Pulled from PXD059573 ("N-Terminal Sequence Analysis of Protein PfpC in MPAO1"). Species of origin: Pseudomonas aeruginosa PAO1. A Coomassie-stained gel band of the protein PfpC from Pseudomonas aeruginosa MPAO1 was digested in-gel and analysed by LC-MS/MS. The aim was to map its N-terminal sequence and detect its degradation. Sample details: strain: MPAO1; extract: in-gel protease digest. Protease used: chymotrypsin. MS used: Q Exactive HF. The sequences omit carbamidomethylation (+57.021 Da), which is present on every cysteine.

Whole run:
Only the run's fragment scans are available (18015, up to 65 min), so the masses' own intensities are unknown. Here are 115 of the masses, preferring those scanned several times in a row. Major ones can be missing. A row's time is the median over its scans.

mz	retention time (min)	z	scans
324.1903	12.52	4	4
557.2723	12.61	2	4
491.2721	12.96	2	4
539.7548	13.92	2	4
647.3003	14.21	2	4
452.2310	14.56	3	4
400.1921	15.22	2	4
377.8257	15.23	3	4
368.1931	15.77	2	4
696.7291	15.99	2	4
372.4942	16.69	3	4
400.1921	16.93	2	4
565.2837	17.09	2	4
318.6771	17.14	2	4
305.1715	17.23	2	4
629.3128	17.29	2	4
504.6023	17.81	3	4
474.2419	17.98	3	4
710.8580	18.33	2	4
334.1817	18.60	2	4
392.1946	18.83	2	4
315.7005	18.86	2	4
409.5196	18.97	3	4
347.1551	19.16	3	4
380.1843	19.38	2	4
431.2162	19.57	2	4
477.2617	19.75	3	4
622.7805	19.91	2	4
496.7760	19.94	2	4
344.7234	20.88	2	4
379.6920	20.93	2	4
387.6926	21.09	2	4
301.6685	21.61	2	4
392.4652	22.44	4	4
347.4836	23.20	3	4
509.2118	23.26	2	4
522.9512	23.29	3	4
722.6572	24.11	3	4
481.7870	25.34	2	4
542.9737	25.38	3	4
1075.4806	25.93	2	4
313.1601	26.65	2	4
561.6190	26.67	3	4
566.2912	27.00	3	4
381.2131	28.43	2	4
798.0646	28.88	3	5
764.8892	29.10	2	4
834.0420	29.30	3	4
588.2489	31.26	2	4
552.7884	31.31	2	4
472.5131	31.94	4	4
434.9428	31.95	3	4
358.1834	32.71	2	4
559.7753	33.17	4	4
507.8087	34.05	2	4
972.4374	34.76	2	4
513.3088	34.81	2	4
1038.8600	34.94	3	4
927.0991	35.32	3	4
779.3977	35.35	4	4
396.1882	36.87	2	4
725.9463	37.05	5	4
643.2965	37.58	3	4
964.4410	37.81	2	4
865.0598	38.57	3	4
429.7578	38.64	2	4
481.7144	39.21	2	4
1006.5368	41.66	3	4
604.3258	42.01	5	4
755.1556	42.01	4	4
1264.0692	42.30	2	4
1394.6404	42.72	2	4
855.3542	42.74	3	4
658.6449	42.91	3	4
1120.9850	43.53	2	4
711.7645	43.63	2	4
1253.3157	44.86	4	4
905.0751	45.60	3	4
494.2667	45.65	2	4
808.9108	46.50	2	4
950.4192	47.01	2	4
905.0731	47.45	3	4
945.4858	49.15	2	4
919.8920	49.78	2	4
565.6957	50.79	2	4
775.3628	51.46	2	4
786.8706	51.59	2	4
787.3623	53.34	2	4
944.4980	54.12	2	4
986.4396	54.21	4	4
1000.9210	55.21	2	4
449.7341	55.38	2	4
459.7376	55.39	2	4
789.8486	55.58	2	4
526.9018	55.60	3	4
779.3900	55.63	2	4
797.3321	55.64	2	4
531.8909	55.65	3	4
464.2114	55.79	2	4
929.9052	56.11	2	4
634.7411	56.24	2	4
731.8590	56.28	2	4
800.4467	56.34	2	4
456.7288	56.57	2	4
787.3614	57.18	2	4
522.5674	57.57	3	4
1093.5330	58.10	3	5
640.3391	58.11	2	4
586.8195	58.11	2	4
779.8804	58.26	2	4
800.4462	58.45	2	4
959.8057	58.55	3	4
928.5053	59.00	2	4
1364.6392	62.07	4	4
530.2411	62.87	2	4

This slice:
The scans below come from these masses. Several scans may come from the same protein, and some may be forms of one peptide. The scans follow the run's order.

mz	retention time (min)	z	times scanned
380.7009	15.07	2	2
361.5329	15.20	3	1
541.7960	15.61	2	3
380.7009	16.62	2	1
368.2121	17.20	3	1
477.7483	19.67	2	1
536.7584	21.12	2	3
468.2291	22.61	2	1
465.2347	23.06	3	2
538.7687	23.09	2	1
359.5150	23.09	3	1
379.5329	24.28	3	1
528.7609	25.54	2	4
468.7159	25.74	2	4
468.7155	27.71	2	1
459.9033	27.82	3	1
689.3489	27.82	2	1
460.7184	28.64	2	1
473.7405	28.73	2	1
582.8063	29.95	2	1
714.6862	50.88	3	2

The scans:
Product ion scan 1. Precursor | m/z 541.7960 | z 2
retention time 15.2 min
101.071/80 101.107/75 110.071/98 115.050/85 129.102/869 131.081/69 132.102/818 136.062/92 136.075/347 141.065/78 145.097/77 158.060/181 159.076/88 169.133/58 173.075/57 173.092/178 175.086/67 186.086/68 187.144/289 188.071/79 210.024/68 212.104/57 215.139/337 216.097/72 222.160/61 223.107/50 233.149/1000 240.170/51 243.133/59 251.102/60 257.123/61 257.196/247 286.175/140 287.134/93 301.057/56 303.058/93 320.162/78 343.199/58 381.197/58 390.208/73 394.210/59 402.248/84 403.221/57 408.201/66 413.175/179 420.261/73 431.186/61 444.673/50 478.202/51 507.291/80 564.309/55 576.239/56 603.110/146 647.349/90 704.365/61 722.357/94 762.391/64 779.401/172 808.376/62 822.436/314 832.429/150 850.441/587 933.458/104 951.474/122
Candidate: KKYSGTGGATL (99%)
Marked peaks:
233.149,y2+
132.102,y1+
850.441,b9+
136.075,immonium Y
215.139,y2-H2O+
257.196,b2+
173.092,int. AT
779.401,b8+
832.429,b9-H2O+
286.175,y3-H2O+
287.134,int. TGGA
647.349,b6-H2O+
159.076,int. GT
115.050,int. GG
402.248,b3-H2O+
507.291,b4+
141.065,int. GT-H2O
145.097,int. AT-CO
101.107,a1+
420.261,b3+
390.208,b8++
216.097,int. GTG
131.081,int. GT-CO
186.086,int. GGA
808.376,y9-H2O+
704.365,b7-H2O+
251.102,int. YS
343.199,y4-H2O+
381.197,b8-H2O++
564.309,b5+
240.170,b2-NH3+
223.107,int. YS-CO

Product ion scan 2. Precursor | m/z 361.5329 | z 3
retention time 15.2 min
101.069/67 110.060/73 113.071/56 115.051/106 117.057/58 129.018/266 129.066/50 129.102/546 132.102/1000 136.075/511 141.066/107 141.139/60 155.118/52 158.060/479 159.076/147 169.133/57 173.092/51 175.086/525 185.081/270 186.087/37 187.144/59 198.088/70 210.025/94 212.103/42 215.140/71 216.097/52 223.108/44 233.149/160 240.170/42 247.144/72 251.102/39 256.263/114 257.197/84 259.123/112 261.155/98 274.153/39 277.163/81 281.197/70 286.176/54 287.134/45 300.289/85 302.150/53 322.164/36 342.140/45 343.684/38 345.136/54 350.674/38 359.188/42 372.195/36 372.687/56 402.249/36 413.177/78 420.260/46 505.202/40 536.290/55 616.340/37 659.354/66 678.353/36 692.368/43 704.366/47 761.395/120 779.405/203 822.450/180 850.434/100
Same neutral mass as scan 1, in a different charge state and at about the same time. Shared peaks include scan 1's b2+, b3+, b8+, b9+, y1+ and y2+.
Candidate: KKYSGTGGATL (99%)
Marked peaks:
132.102,y1+
129.102,b2++
136.075,immonium Y
779.405,b8+
822.450,a9+
233.149,y2+
159.076,int. GT
761.395,b8-H2O+
141.066,int. GT-H2O
115.051,int. GG
850.434,b9+
257.197,b2+
215.140,y2-H2O+
198.088,int. GTG-H2O
101.069,int. GA-CO
286.176,y3-H2O+
216.097,int. GTG
173.092,int. AT
129.066,int. GA
704.366,b7-H2O+
420.260,b3+
287.134,int. TGGA
223.108,int. YS-CO
240.170,b2-NH3+
251.102,int. YS
186.087,int. GGA
402.249,b3-H2O+

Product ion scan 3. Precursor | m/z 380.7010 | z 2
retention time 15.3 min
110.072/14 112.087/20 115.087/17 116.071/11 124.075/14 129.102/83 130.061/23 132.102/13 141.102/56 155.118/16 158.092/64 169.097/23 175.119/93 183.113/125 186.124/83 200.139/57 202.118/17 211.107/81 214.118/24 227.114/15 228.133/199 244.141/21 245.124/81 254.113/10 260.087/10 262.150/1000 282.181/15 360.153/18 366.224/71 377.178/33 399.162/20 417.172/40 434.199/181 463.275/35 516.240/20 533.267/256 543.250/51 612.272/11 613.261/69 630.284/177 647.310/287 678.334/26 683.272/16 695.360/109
Candidate: INVGDSR (99%)
Marked peaks:
262.150,y2+
647.310,y6+
533.267,y5+
228.133,b2+
434.199,y4+
630.284,y6-NH3+
175.119,y1+
186.124,int. NV-CO
211.107,b2-NH3+
245.124,y2-NH3+
158.092,y1-NH3+
200.139,a2+
417.172,y4-NH3+
377.178,y3+
214.118,int. NV
244.141,y2-H2O+
112.087,immonium R-NH3
516.240,y5-NH3+
360.153,y3-NH3+
260.087,int. GDS

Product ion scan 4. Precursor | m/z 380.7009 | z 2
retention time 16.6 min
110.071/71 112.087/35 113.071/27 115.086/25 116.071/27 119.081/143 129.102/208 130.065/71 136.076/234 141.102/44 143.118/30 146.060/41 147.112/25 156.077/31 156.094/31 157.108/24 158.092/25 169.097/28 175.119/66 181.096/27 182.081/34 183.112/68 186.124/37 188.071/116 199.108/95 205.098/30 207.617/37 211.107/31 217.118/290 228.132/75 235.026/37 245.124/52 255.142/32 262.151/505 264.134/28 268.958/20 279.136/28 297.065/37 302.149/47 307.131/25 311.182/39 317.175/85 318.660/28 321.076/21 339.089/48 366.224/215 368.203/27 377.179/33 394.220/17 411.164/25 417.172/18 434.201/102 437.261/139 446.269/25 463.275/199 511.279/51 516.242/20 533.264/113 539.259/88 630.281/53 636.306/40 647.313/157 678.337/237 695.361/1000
Same precursor as scan 3. Recurring here: scan 3's b2+, y1+, y2+, y3+, y4+, y5+ and y6+.
Candidate: INVGDSR (99%)
Marked peaks:
262.151,y2+
647.313,y6+
533.264,y5+
434.201,y4+
228.132,b2+
175.119,y1+
630.281,y6-NH3+
245.124,y2-NH3+
112.087,immonium R-NH3
377.179,y3+
211.107,b2-NH3+
158.092,y1-NH3+
157.108,y1-H2O+
516.242,y5-NH3+
417.172,y4-NH3+

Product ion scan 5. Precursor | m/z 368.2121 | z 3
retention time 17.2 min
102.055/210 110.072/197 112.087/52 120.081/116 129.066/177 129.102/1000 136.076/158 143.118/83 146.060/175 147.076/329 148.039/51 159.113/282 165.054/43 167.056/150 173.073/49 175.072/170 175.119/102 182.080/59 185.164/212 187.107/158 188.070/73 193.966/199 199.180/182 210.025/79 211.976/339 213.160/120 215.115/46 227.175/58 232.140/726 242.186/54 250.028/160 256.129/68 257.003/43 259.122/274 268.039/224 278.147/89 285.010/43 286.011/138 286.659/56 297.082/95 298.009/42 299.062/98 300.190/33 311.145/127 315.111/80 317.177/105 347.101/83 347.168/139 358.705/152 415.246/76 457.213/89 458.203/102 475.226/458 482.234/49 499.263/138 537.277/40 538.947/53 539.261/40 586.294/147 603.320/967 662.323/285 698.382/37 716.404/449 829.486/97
Candidate: SSVLLKQDGR (99%)
Marked peaks:
603.320,y5+
232.140,y2+
475.226,y4+
716.404,y6+
147.076,a2+
175.072,b2+
358.705,y6++
586.294,y5-NH3+
347.168,y3+
175.119,y1+
458.203,y4-NH3+
829.486,y7+
457.213,y4-H2O+
415.246,y7++
256.129,b3-H2O+
112.087,immonium R-NH3
215.115,y2-NH3+
300.190,int. SVL

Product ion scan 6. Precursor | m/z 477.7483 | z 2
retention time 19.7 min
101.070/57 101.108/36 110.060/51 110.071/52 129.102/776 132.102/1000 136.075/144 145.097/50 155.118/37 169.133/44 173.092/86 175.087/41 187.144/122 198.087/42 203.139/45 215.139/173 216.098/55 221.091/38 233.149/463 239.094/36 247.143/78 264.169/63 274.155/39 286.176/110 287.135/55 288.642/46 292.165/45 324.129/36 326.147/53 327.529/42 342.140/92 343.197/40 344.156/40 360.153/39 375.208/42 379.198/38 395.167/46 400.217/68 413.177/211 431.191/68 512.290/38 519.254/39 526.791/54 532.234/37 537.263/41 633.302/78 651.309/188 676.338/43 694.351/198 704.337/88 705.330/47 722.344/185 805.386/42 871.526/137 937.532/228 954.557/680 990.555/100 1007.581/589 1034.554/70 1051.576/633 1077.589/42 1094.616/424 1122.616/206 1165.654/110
Relative to scan 2, the neutral mass is about 128.09 Da lighter. The peaks in common include that scan's y1+ and y2+. Moved by the same mass: scan 2's b3+ to 292.165 (b2+ here), b8+ to 651.309 (b7+ here), b9+ to 722.344 (b8+ here).
Candidate: KYSGTGGATL (99%)
Marked peaks:
132.102,y1+
233.149,y2+
694.351,a8+
651.309,b7+
722.344,b8+
215.139,y2-H2O+
136.075,immonium Y
286.176,y3-H2O+
704.337,b8-H2O+
633.302,b7-H2O+
400.217,y5-H2O+
264.169,a2+
287.135,int. TGGA
216.098,int. GTG
288.642,b6-H2O++
292.165,b2+
198.087,int. GTG-H2O
805.386,b9-H2O+
537.263,b5+
343.197,y4-H2O+
274.155,b2-H2O+
519.254,b5-H2O+
379.198,b3+
101.108,a1+

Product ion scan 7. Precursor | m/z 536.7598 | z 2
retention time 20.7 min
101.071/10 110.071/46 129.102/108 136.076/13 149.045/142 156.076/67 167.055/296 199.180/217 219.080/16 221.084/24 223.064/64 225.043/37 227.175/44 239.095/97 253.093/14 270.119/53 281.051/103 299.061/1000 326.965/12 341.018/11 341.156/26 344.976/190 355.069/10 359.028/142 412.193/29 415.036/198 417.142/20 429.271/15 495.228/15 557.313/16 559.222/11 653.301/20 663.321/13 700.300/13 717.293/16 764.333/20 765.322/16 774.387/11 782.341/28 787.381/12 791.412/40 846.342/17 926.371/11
Candidate: LIESAM[+15.9949]AANH (98%)
Marked peaks:
199.180,a2+
156.076,y1+
270.119,y2+
110.071,immonium H
227.175,b2+
412.193,y4+
782.341,y8-CH4SO+
341.156,y3+
653.301,y7-CH4SO+
846.342,y8+
717.293,y7+
495.228,y5-CH4SO+
253.093,y2-NH3+

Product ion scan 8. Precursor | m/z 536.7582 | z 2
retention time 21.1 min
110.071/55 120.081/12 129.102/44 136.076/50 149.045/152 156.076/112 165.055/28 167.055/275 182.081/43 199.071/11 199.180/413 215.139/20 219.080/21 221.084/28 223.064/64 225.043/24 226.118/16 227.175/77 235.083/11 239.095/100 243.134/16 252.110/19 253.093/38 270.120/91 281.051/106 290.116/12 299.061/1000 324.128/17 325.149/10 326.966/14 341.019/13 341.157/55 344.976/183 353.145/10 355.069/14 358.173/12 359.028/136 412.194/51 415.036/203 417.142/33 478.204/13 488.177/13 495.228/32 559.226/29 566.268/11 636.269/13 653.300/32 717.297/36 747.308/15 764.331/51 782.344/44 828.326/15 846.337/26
Same precursor as scan 7 and at about the same time. Recurring here: that scan's b2+, y1+, y2+, y3+, y4+, y7+ and y8+.
Candidate: LIESAM[+15.9949]AANH (99%)
Marked peaks:
199.180,a2+
156.076,y1+
270.120,y2+
227.175,b2+
110.071,immonium H
341.157,y3+
412.194,y4+
782.344,y8-CH4SO+
253.093,y2-NH3+
717.297,y7+
495.228,y5-CH4SO+
653.300,y7-CH4SO+
559.226,y5+
846.337,y8+
252.110,y2-H2O+
324.128,y3-NH3+
828.326,y8-H2O+
290.116,int. AM[+15.9949]A
566.268,y6-CH4SO+

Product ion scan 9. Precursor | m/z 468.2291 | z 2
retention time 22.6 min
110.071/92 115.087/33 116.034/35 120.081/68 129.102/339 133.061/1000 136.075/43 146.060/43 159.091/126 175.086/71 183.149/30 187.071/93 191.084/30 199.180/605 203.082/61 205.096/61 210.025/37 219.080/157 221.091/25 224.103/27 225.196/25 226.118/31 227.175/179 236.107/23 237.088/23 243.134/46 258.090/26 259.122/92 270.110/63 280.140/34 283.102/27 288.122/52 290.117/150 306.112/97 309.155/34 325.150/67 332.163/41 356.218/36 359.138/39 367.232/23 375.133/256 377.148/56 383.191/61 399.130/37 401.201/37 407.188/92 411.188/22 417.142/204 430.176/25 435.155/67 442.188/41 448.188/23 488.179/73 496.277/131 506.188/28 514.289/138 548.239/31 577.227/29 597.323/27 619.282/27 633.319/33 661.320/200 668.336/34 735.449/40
Candidate: LIESAM[+15.9949]AAN (99%)
Marked peaks:
133.061,y1+
199.180,a2+
661.320,b6+
227.175,b2+
219.080,int. AM[+15.9949]
290.117,int. AM[+15.9949]A
514.289,b5+
496.277,b5-H2O+
306.112,int. SAM[+15.9949]
187.071,y2-NH3+
435.155,int. ESAM[+15.9949]
377.148,int. SAM[+15.9949]A
243.134,int. IE
401.201,int. IESA
356.218,b3+
116.034,y1-NH3+
191.084,int. AM[+15.9949]-CO
597.323,b6-CH4SO+

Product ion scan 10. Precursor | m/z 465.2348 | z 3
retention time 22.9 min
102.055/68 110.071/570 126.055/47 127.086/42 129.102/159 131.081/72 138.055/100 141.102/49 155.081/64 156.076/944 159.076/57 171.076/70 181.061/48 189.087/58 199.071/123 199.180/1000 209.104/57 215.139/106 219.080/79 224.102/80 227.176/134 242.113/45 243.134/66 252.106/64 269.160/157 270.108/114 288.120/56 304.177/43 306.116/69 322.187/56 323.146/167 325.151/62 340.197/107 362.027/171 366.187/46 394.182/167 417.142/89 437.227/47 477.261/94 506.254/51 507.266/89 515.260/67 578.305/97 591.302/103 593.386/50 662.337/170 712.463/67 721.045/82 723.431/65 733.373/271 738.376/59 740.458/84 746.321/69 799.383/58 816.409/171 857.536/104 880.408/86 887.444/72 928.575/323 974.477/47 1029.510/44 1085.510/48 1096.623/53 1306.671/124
Relative to scan 7, this peptide measures about 321.18 Da heavier. The peaks in common include that scan's b2+ and y1+. Shifted by that mass: scan 7's y2+ to 591.302 (y5+ here), y3+ to 662.337 (y6+ here), y4+ to 733.373 (y7+ here).
Candidate: LIESAM[+15.9949]AANHALH (99%)
Marked peaks:
199.180,a2+
156.076,y1+
110.071,immonium H
733.373,y7+
816.409,y8-CH4SO+
662.337,y6+
323.146,int. ANH
394.182,int. AANH
269.160,y2+
227.176,b2+
270.108,int. ESA-H2O
340.197,y3+
215.139,int. IE-CO
591.302,y5+
477.261,y4+
880.408,y8+
219.080,int. AM[+15.9949]
131.081,int. SA-CO
887.444,y9-CH4SO+
102.055,immonium E
243.134,int. IE
209.104,int. HA
159.076,int. SA
322.187,y3-H2O+
288.120,int. ESA
974.477,y10-CH4SO+

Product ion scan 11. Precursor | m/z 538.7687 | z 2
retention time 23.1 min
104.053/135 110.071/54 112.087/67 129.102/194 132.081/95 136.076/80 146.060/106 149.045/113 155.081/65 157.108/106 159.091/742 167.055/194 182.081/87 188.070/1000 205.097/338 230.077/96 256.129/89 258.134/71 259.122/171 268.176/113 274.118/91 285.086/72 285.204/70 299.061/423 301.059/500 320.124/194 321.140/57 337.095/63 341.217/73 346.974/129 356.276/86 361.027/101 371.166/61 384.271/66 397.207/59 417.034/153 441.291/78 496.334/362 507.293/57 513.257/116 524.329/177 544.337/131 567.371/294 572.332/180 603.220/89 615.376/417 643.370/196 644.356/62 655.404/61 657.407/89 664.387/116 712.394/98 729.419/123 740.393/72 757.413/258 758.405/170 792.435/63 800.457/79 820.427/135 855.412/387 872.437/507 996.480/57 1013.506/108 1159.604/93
Candidate: RKVGMANDW (99%)
Marked peaks:
159.091,immonium W
872.437,b8+
615.376,a6+
855.412,b8-NH3+
205.097,y1+
757.413,b7+
643.370,b6+
320.124,y2+
572.332,b5+
104.053,immonium M
544.337,a5+
729.419,a7+
268.176,b2-NH3+
356.276,a3+
441.291,b4+
740.393,b7-NH3+
285.204,b2+
112.087,immonium R-NH3
384.271,b3+

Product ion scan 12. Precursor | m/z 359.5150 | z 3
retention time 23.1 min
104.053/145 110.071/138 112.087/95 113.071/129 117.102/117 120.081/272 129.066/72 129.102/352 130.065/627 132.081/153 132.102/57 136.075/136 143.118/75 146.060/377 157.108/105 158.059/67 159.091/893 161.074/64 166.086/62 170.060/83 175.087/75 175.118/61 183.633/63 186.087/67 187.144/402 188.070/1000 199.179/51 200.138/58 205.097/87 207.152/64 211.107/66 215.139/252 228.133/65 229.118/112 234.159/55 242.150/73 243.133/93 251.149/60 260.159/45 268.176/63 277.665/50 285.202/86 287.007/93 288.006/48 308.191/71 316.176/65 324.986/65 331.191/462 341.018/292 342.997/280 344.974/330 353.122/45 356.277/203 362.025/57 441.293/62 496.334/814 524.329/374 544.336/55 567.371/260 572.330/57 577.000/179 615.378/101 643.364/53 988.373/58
The same neutral mass as scan 11, at another charge and at about the same time. Recurring here: that scan's b2+, b4+, b5+, b6+ and y1+.
Candidate: RKVGMANDW (95%)
Marked peaks:
159.091,immonium W
356.277,a3+
104.053,immonium M
112.087,immonium R-NH3
205.097,y1+
285.202,b2+
268.176,b2-NH3+
183.633,b3-H2O++
441.293,b4+
572.330,b5+
544.336,a5+
643.364,b6+
277.665,b5-H2O++

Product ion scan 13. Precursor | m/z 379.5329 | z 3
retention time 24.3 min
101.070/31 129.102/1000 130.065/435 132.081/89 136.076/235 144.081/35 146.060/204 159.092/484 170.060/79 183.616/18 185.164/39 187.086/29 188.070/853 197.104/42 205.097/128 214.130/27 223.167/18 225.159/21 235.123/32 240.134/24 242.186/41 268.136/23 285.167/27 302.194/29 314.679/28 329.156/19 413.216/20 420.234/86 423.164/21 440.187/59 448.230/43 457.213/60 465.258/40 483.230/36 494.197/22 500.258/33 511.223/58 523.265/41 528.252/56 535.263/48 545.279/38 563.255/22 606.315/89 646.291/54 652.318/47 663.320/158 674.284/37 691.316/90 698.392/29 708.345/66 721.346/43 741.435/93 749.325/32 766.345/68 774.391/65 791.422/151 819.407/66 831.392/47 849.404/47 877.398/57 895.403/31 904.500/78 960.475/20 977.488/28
Candidate: no reliable match

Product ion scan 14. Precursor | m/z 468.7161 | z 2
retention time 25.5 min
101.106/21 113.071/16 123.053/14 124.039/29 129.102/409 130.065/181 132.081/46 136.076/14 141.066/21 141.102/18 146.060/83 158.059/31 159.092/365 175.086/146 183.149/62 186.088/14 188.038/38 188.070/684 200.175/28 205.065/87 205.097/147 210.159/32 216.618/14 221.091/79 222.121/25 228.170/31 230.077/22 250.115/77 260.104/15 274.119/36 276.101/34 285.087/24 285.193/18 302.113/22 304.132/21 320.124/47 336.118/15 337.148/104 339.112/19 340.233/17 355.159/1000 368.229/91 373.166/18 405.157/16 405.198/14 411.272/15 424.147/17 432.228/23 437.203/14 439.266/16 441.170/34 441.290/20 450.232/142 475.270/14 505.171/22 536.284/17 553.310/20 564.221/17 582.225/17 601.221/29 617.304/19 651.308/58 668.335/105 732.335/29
Relative to scan 11, the neutral mass is about 140.11 Da lighter. Shared peaks include that scan's y1+ and y2+. Moved by the same mass: that scan's b5+ to 432.228 (b4+ here), b7+ to 617.304 (b6+ here), b8+ to 732.335 (b7+ here).
Candidate: KVGM[+15.9949]ANDW (85%)
Marked peaks:
159.092,immonium W
205.097,y1+
668.335,b7-CH4SO+
368.229,b4-CH4SO+
320.124,y2+
210.159,b2-H2O+
228.170,b2+
732.335,b7+
200.175,a2+
432.228,b4+
302.113,y2-H2O+
101.106,a1+
553.310,b6-CH4SO+
617.304,b6+
285.193,b3+
439.266,b5-CH4SO+
216.618,b4++

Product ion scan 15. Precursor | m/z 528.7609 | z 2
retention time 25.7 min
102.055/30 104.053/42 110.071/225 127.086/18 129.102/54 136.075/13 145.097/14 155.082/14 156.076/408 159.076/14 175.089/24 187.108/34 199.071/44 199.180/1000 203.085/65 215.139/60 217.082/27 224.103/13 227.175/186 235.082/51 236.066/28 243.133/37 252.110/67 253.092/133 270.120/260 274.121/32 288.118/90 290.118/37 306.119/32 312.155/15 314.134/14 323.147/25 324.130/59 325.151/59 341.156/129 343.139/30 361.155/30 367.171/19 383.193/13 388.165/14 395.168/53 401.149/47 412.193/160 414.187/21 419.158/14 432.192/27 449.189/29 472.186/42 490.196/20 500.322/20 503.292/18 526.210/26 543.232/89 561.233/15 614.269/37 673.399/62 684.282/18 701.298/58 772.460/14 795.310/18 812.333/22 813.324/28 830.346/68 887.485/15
Against scan 8, the neutral mass is about 15.99 Da lighter. Recurring here: that scan's b2+, y1+, y2+, y3+ and y4+. Shifted by that mass: that scan's y5+ to 543.232, y7+ to 701.298, y8+ to 830.346.
Candidate: LIESAMAANH (99%)
Marked peaks:
199.180,a2+
156.076,y1+
270.120,y2+
110.071,immonium H
227.175,b2+
412.193,y4+
253.092,y2-NH3+
341.156,y3+
288.118,int. ESA
543.232,y5+
830.346,y8+
252.110,y2-H2O+
203.085,int. AM
215.139,int. IE-CO
324.130,y3-NH3+
701.298,y7+
395.168,y4-NH3+
199.071,int. ES-H2O
104.053,immonium M
243.133,int. IE
290.118,int. SAM
614.269,y6+
274.121,int. AMA
361.155,int. SAMA
102.055,immonium E
813.324,y8-NH3+
217.082,int. ES
526.210,y5-NH3+
323.147,y3-H2O+
175.089,int. AM-CO
812.333,y8-H2O+
684.282,y7-NH3+
159.076,int. SA
388.165,int. MAAN
419.158,int. ESAM

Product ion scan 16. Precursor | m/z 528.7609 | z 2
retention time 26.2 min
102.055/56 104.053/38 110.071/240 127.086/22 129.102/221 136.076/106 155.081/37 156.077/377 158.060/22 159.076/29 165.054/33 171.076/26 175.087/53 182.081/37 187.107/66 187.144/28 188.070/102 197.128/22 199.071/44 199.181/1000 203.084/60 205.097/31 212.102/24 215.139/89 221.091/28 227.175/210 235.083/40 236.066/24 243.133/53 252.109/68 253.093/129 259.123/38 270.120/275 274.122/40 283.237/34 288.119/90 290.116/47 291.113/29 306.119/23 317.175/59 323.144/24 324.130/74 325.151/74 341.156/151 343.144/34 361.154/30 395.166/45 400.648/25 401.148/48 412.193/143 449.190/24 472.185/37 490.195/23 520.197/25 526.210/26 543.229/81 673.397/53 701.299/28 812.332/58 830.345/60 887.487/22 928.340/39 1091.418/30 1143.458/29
The same precursor as scan 15 and at about the same time. The peaks in common include scan 15's b2+, y1+, y2+, y3+, y4+, y5+, y7+ and y8+.
Candidate: LIESAMAANH (99%)
Marked peaks:
199.181,a2+
156.077,y1+
270.120,y2+
110.071,immonium H
227.175,b2+
341.156,y3+
412.193,y4+
253.093,y2-NH3+
288.119,int. ESA
215.139,int. IE-CO
543.229,y5+
324.130,y3-NH3+
252.109,y2-H2O+
830.345,y8+
203.084,int. AM
812.332,y8-H2O+
102.055,immonium E
243.133,int. IE
290.116,int. SAM
395.166,y4-NH3+
274.122,int. AMA
104.053,immonium M
361.154,int. SAMA
159.076,int. SA
701.299,y7+
526.210,y5-NH3+
323.144,y3-H2O+

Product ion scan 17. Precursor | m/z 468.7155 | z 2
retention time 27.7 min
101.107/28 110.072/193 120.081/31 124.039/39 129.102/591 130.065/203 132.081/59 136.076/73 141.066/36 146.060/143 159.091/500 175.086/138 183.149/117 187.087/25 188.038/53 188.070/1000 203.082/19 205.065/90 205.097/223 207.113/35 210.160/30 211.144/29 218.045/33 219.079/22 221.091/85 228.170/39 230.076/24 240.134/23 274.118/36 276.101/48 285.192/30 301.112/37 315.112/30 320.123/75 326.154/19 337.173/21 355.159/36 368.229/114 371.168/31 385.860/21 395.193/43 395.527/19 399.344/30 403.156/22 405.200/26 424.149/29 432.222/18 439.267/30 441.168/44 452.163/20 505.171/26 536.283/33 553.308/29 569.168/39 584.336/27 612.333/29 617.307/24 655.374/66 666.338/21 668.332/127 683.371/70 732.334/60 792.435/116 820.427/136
The same precursor as scan 14, but 2 min later. Shared peaks include that scan's b2+, b3+, b4+, b6+, b7+, y1+ and y2+.
Candidate: KVGM[+15.9949]ANDW (90%)
Marked peaks:
159.091,immonium W
205.097,y1+
668.332,b7-CH4SO+
368.229,b4-CH4SO+
320.123,y2+
732.334,b7+
228.170,b2+
439.267,b5-CH4SO+
285.192,b3+
210.160,b2-H2O+
211.144,b2-NH3+
553.308,b6-CH4SO+
101.107,a1+
187.087,y1-H2O+
617.307,b6+
432.222,b4+

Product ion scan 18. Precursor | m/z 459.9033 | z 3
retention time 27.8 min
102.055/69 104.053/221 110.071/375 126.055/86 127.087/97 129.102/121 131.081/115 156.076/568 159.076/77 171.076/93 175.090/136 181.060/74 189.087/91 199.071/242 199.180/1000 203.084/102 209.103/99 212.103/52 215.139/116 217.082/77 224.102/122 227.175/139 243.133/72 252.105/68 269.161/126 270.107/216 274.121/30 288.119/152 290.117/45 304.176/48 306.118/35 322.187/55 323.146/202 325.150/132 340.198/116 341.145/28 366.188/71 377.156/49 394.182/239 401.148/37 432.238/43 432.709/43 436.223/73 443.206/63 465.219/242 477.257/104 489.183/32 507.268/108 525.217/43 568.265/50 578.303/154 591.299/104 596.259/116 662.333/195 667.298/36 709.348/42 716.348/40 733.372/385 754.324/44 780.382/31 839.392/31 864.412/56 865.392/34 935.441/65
Relative to scan 10, this peptide measures about 15.99 Da lighter. Recurring here: that scan's b2+, y1+, y2+, y3+, y4+, y5+, y6+ and y7+. Moved by the same mass: scan 10's y8+ to 864.412.
Candidate: LIESAMAANHALH (99%)
Marked peaks:
199.180,a2+
156.076,y1+
733.372,y7+
110.071,immonium H
199.071,int. ES-H2O
394.182,int. AANH
104.053,immonium M
270.107,int. ESA-H2O
323.146,int. ANH
662.333,y6+
288.119,int. ESA
227.175,b2+
175.090,int. AM-CO
269.161,y2+
340.198,y3+
215.139,int. IE-CO
131.081,int. SA-CO
591.299,y5+
477.257,y4+
203.084,int. AM
209.103,int. HA
189.087,int. ES-CO
159.076,int. SA
217.082,int. ES
243.133,int. IE
102.055,immonium E
935.441,y9+
864.412,y8+
322.187,y3-H2O+
290.117,int. SAM
432.709,y8++
716.348,y7-NH3+
274.121,int. AMA

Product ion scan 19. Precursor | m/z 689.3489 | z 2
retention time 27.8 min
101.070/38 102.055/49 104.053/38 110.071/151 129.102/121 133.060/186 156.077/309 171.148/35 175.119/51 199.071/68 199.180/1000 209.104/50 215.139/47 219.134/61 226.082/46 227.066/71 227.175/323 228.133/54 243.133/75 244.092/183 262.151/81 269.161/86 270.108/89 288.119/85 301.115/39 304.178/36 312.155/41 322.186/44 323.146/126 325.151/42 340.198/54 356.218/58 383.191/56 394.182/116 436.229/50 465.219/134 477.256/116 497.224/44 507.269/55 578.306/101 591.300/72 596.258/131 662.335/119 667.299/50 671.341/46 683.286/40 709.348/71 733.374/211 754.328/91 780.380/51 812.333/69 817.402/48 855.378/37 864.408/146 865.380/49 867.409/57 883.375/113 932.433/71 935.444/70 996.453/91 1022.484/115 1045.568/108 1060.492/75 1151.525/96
The same neutral mass as scan 18, in a different charge state and at about the same time. The peaks in common include that scan's y2+, y3+, y4+, y5+, y6+, y7+, y8+ and y9+.
Candidate: LIESAMAANHALH (99%)
Marked peaks:
199.180,a2+
227.175,b2+
156.077,y1+
733.374,y7+
110.071,immonium H
864.408,y8+
323.146,int. ANH
662.335,y6+
477.256,y4+
394.182,int. AANH
1022.484,y10+
1151.525,y11+
270.108,int. ESA-H2O
269.161,y2+
288.119,int. ESA
243.133,int. IE
591.300,y5+
935.444,y9+
356.218,b3+
340.198,y3+
436.229,int. NHAL
209.104,int. HA
102.055,immonium E
215.139,int. IE-CO
322.186,y3-H2O+
104.053,immonium M

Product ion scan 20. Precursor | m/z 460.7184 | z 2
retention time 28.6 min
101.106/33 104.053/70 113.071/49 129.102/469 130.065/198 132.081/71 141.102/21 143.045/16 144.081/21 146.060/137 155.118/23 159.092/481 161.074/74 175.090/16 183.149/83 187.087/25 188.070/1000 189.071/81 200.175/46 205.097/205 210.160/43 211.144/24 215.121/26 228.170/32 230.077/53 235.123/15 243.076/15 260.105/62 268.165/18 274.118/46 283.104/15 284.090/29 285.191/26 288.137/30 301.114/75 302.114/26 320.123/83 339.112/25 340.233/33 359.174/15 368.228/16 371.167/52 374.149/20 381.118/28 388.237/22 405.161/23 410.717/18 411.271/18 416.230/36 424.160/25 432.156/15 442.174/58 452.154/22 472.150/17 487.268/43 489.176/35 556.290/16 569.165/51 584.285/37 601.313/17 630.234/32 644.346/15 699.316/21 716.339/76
Relative to scan 17, the neutral mass is about 15.99 Da lighter. Shared peaks include scan 17's b2+, b3+, y1+ and y2+. Moved by the same mass: scan 17's b4+ to 416.230, b6+ to 601.313, b7+ to 716.339.
Candidate: KVGMANDW (99%)
Marked peaks:
159.092,immonium W
205.097,y1+
320.123,y2+
716.339,b7+
301.114,int. AND
104.053,immonium M
260.105,int. GMA
200.175,a2+
487.268,b5+
210.160,b2-H2O+
584.285,b6-NH3+
416.230,b4+
101.106,a1+
228.170,b2+
288.137,int. VGM
285.191,b3+
302.114,y2-H2O+
187.087,y1-H2O+
211.144,b2-NH3+
388.237,a4+
699.316,b7-NH3+
374.149,int. GMAN
268.165,b3-NH3+
601.313,b6+
359.174,int. VGMA
432.156,int. MAND

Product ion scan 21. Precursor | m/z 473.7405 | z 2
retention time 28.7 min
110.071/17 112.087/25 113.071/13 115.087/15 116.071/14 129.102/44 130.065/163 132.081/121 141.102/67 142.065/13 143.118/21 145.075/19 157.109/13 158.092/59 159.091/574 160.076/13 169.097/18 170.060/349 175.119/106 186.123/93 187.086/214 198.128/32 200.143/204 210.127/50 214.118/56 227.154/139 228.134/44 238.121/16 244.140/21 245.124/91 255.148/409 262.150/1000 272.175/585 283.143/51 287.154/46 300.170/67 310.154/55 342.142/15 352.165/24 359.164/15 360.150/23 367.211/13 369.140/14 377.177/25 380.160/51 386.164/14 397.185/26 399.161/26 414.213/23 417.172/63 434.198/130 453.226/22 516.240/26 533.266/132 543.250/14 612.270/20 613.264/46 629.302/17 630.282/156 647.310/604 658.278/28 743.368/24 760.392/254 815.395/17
Relative to scan 3, the neutral mass is about 186.08 Da heavier. The peaks in common include scan 3's y1+, y2+, y3+, y4+, y5+ and y6+. Shifted by that mass: scan 3's b2+ to 414.213 (b3+ here).
Candidate: WINVGDSR (99%)
Marked peaks:
262.150,y2+
647.310,y6+
272.175,a2+
159.091,immonium W
760.392,y7+
630.282,y6-NH3+
533.266,y5+
434.198,y4+
175.119,y1+
186.123,int. NV-CO
245.124,y2-NH3+
300.170,b2+
417.172,y4-NH3+
158.092,y1-NH3+
214.118,int. NV
228.134,int. IN
397.185,b3-NH3+
516.240,y5-NH3+
112.087,immonium R-NH3
377.177,y3+
743.368,y7-NH3+
414.213,b3+
360.150,y3-NH3+
244.140,y2-H2O+
629.302,y6-H2O+
359.164,y3-H2O+
386.164,int. NVGD
157.109,y1-H2O+

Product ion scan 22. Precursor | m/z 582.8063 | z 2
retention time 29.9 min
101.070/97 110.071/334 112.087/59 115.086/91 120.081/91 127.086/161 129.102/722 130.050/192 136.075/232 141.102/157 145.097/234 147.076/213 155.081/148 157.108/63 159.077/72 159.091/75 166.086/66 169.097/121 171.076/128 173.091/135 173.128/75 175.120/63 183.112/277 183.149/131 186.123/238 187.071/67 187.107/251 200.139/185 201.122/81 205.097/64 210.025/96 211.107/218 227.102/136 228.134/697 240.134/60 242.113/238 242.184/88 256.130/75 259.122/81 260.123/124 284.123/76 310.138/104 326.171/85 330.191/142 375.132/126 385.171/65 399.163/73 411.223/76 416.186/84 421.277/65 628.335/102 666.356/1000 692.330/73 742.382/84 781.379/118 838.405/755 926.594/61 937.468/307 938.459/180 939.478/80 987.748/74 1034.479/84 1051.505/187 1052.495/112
Compared with scan 3, this peptide measures about 404.21 Da heavier. The peaks in common include scan 3's b2+. Moved by the same mass: scan 3's y2+ to 666.356 (y5+ here), y3+ to 781.379 (y6+ here), y4+ to 838.405 (y7+ here), y5+ to 937.468 (y8+ here), y6+ to 1051.505 (y9+ here).
Candidate: INVGDSRIYQ (99%)
Marked peaks:
666.356,y5+
838.405,y7+
228.134,b2+
937.468,y8+
136.075,immonium Y
211.107,b2-NH3+
147.076,y1+
130.050,y1-NH3+
1051.505,y9+
200.139,a2+
781.379,y6+
310.138,y2+
101.070,immonium Q
1034.479,y9-NH3+
416.186,int. GDSR
742.382,b7+
112.087,immonium R-NH3

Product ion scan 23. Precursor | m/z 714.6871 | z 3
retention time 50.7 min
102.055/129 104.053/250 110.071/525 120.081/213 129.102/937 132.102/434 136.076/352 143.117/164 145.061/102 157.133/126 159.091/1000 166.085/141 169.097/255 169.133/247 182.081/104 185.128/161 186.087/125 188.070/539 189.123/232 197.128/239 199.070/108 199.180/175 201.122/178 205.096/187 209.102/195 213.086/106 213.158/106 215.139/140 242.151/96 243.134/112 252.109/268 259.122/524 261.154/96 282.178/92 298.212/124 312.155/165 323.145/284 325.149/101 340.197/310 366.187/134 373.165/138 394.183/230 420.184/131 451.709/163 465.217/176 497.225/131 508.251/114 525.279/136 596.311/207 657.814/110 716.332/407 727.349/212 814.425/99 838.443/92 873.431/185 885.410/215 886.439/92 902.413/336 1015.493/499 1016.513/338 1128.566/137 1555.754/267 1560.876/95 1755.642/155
Candidate: KVGMANDWLIESAMAANHAL (99%)
Marked peaks:
159.091,immonium W
110.071,immonium H
1015.493,b9+
132.102,y1+
716.332,b7+
902.413,b8+
340.197,y3+
323.145,int. ANH
104.053,immonium M
394.183,int. AANH
885.410,y9+
727.349,y7+
596.311,y6+
451.709,b8++
185.128,y2-H2O+
1128.566,b10+
525.279,y5+
102.055,immonium E
508.251,b9++

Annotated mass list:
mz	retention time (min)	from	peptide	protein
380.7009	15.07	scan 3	INVGDSR	Putative 2C-like protein phosphatase (C6JW52)
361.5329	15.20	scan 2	KKYSGTGGATL	Putative 2C-like protein phosphatase (C6JW52)
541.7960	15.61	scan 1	KKYSGTGGATL	Putative 2C-like protein phosphatase (C6JW52)
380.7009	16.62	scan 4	INVGDSR	Putative 2C-like protein phosphatase (C6JW52)
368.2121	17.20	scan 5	SSVLLKQDGR	Putative 2C-like protein phosphatase (C6JW52)
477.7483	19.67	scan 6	KYSGTGGATL	Putative 2C-like protein phosphatase (C6JW52)
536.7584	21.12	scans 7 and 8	LIESAM[+15.9949]AANH	Putative 2C-like protein phosphatase (C6JW52)
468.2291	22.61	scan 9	LIESAM[+15.9949]AAN	Putative 2C-like protein phosphatase (C6JW52)
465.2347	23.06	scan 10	LIESAM[+15.9949]AANHALH	Putative 2C-like protein phosphatase (C6JW52)
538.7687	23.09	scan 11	RKVGMANDW	Putative 2C-like protein phosphatase (C6JW52)
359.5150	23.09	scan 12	RKVGMANDW	Putative 2C-like protein phosphatase (C6JW52)
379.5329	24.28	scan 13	unknown	-
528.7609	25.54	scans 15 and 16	LIESAMAANH	Putative 2C-like protein phosphatase (C6JW52)
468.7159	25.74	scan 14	KVGM[+15.9949]ANDW	Putative 2C-like protein phosphatase (C6JW52)
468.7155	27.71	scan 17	KVGM[+15.9949]ANDW	Putative 2C-like protein phosphatase (C6JW52)
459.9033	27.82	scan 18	LIESAMAANHALH	Putative 2C-like protein phosphatase (C6JW52)
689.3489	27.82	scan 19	LIESAMAANHALH	Putative 2C-like protein phosphatase (C6JW52)
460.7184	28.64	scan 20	KVGMANDW	Putative 2C-like protein phosphatase (C6JW52)
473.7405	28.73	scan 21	WINVGDSR	Putative 2C-like protein phosphatase (C6JW52)
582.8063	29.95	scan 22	INVGDSRIYQ	Putative 2C-like protein phosphatase (C6JW52)
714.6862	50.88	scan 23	KVGMANDWLIESAMAANHAL	Putative 2C-like protein phosphatase (C6JW52)

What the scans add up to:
- Scans 1, 2, 3, 4, 5, 6, 7, 8, 9, 10, 11, 12, 14, 15, 16, 17, 18, 19, 20, 21, 22 and 23: 12 peptides of Putative 2C-like protein phosphatase (PA4673.14, C6JW52). These scans cover residues 100-142 and 145-155 of its 365 residues.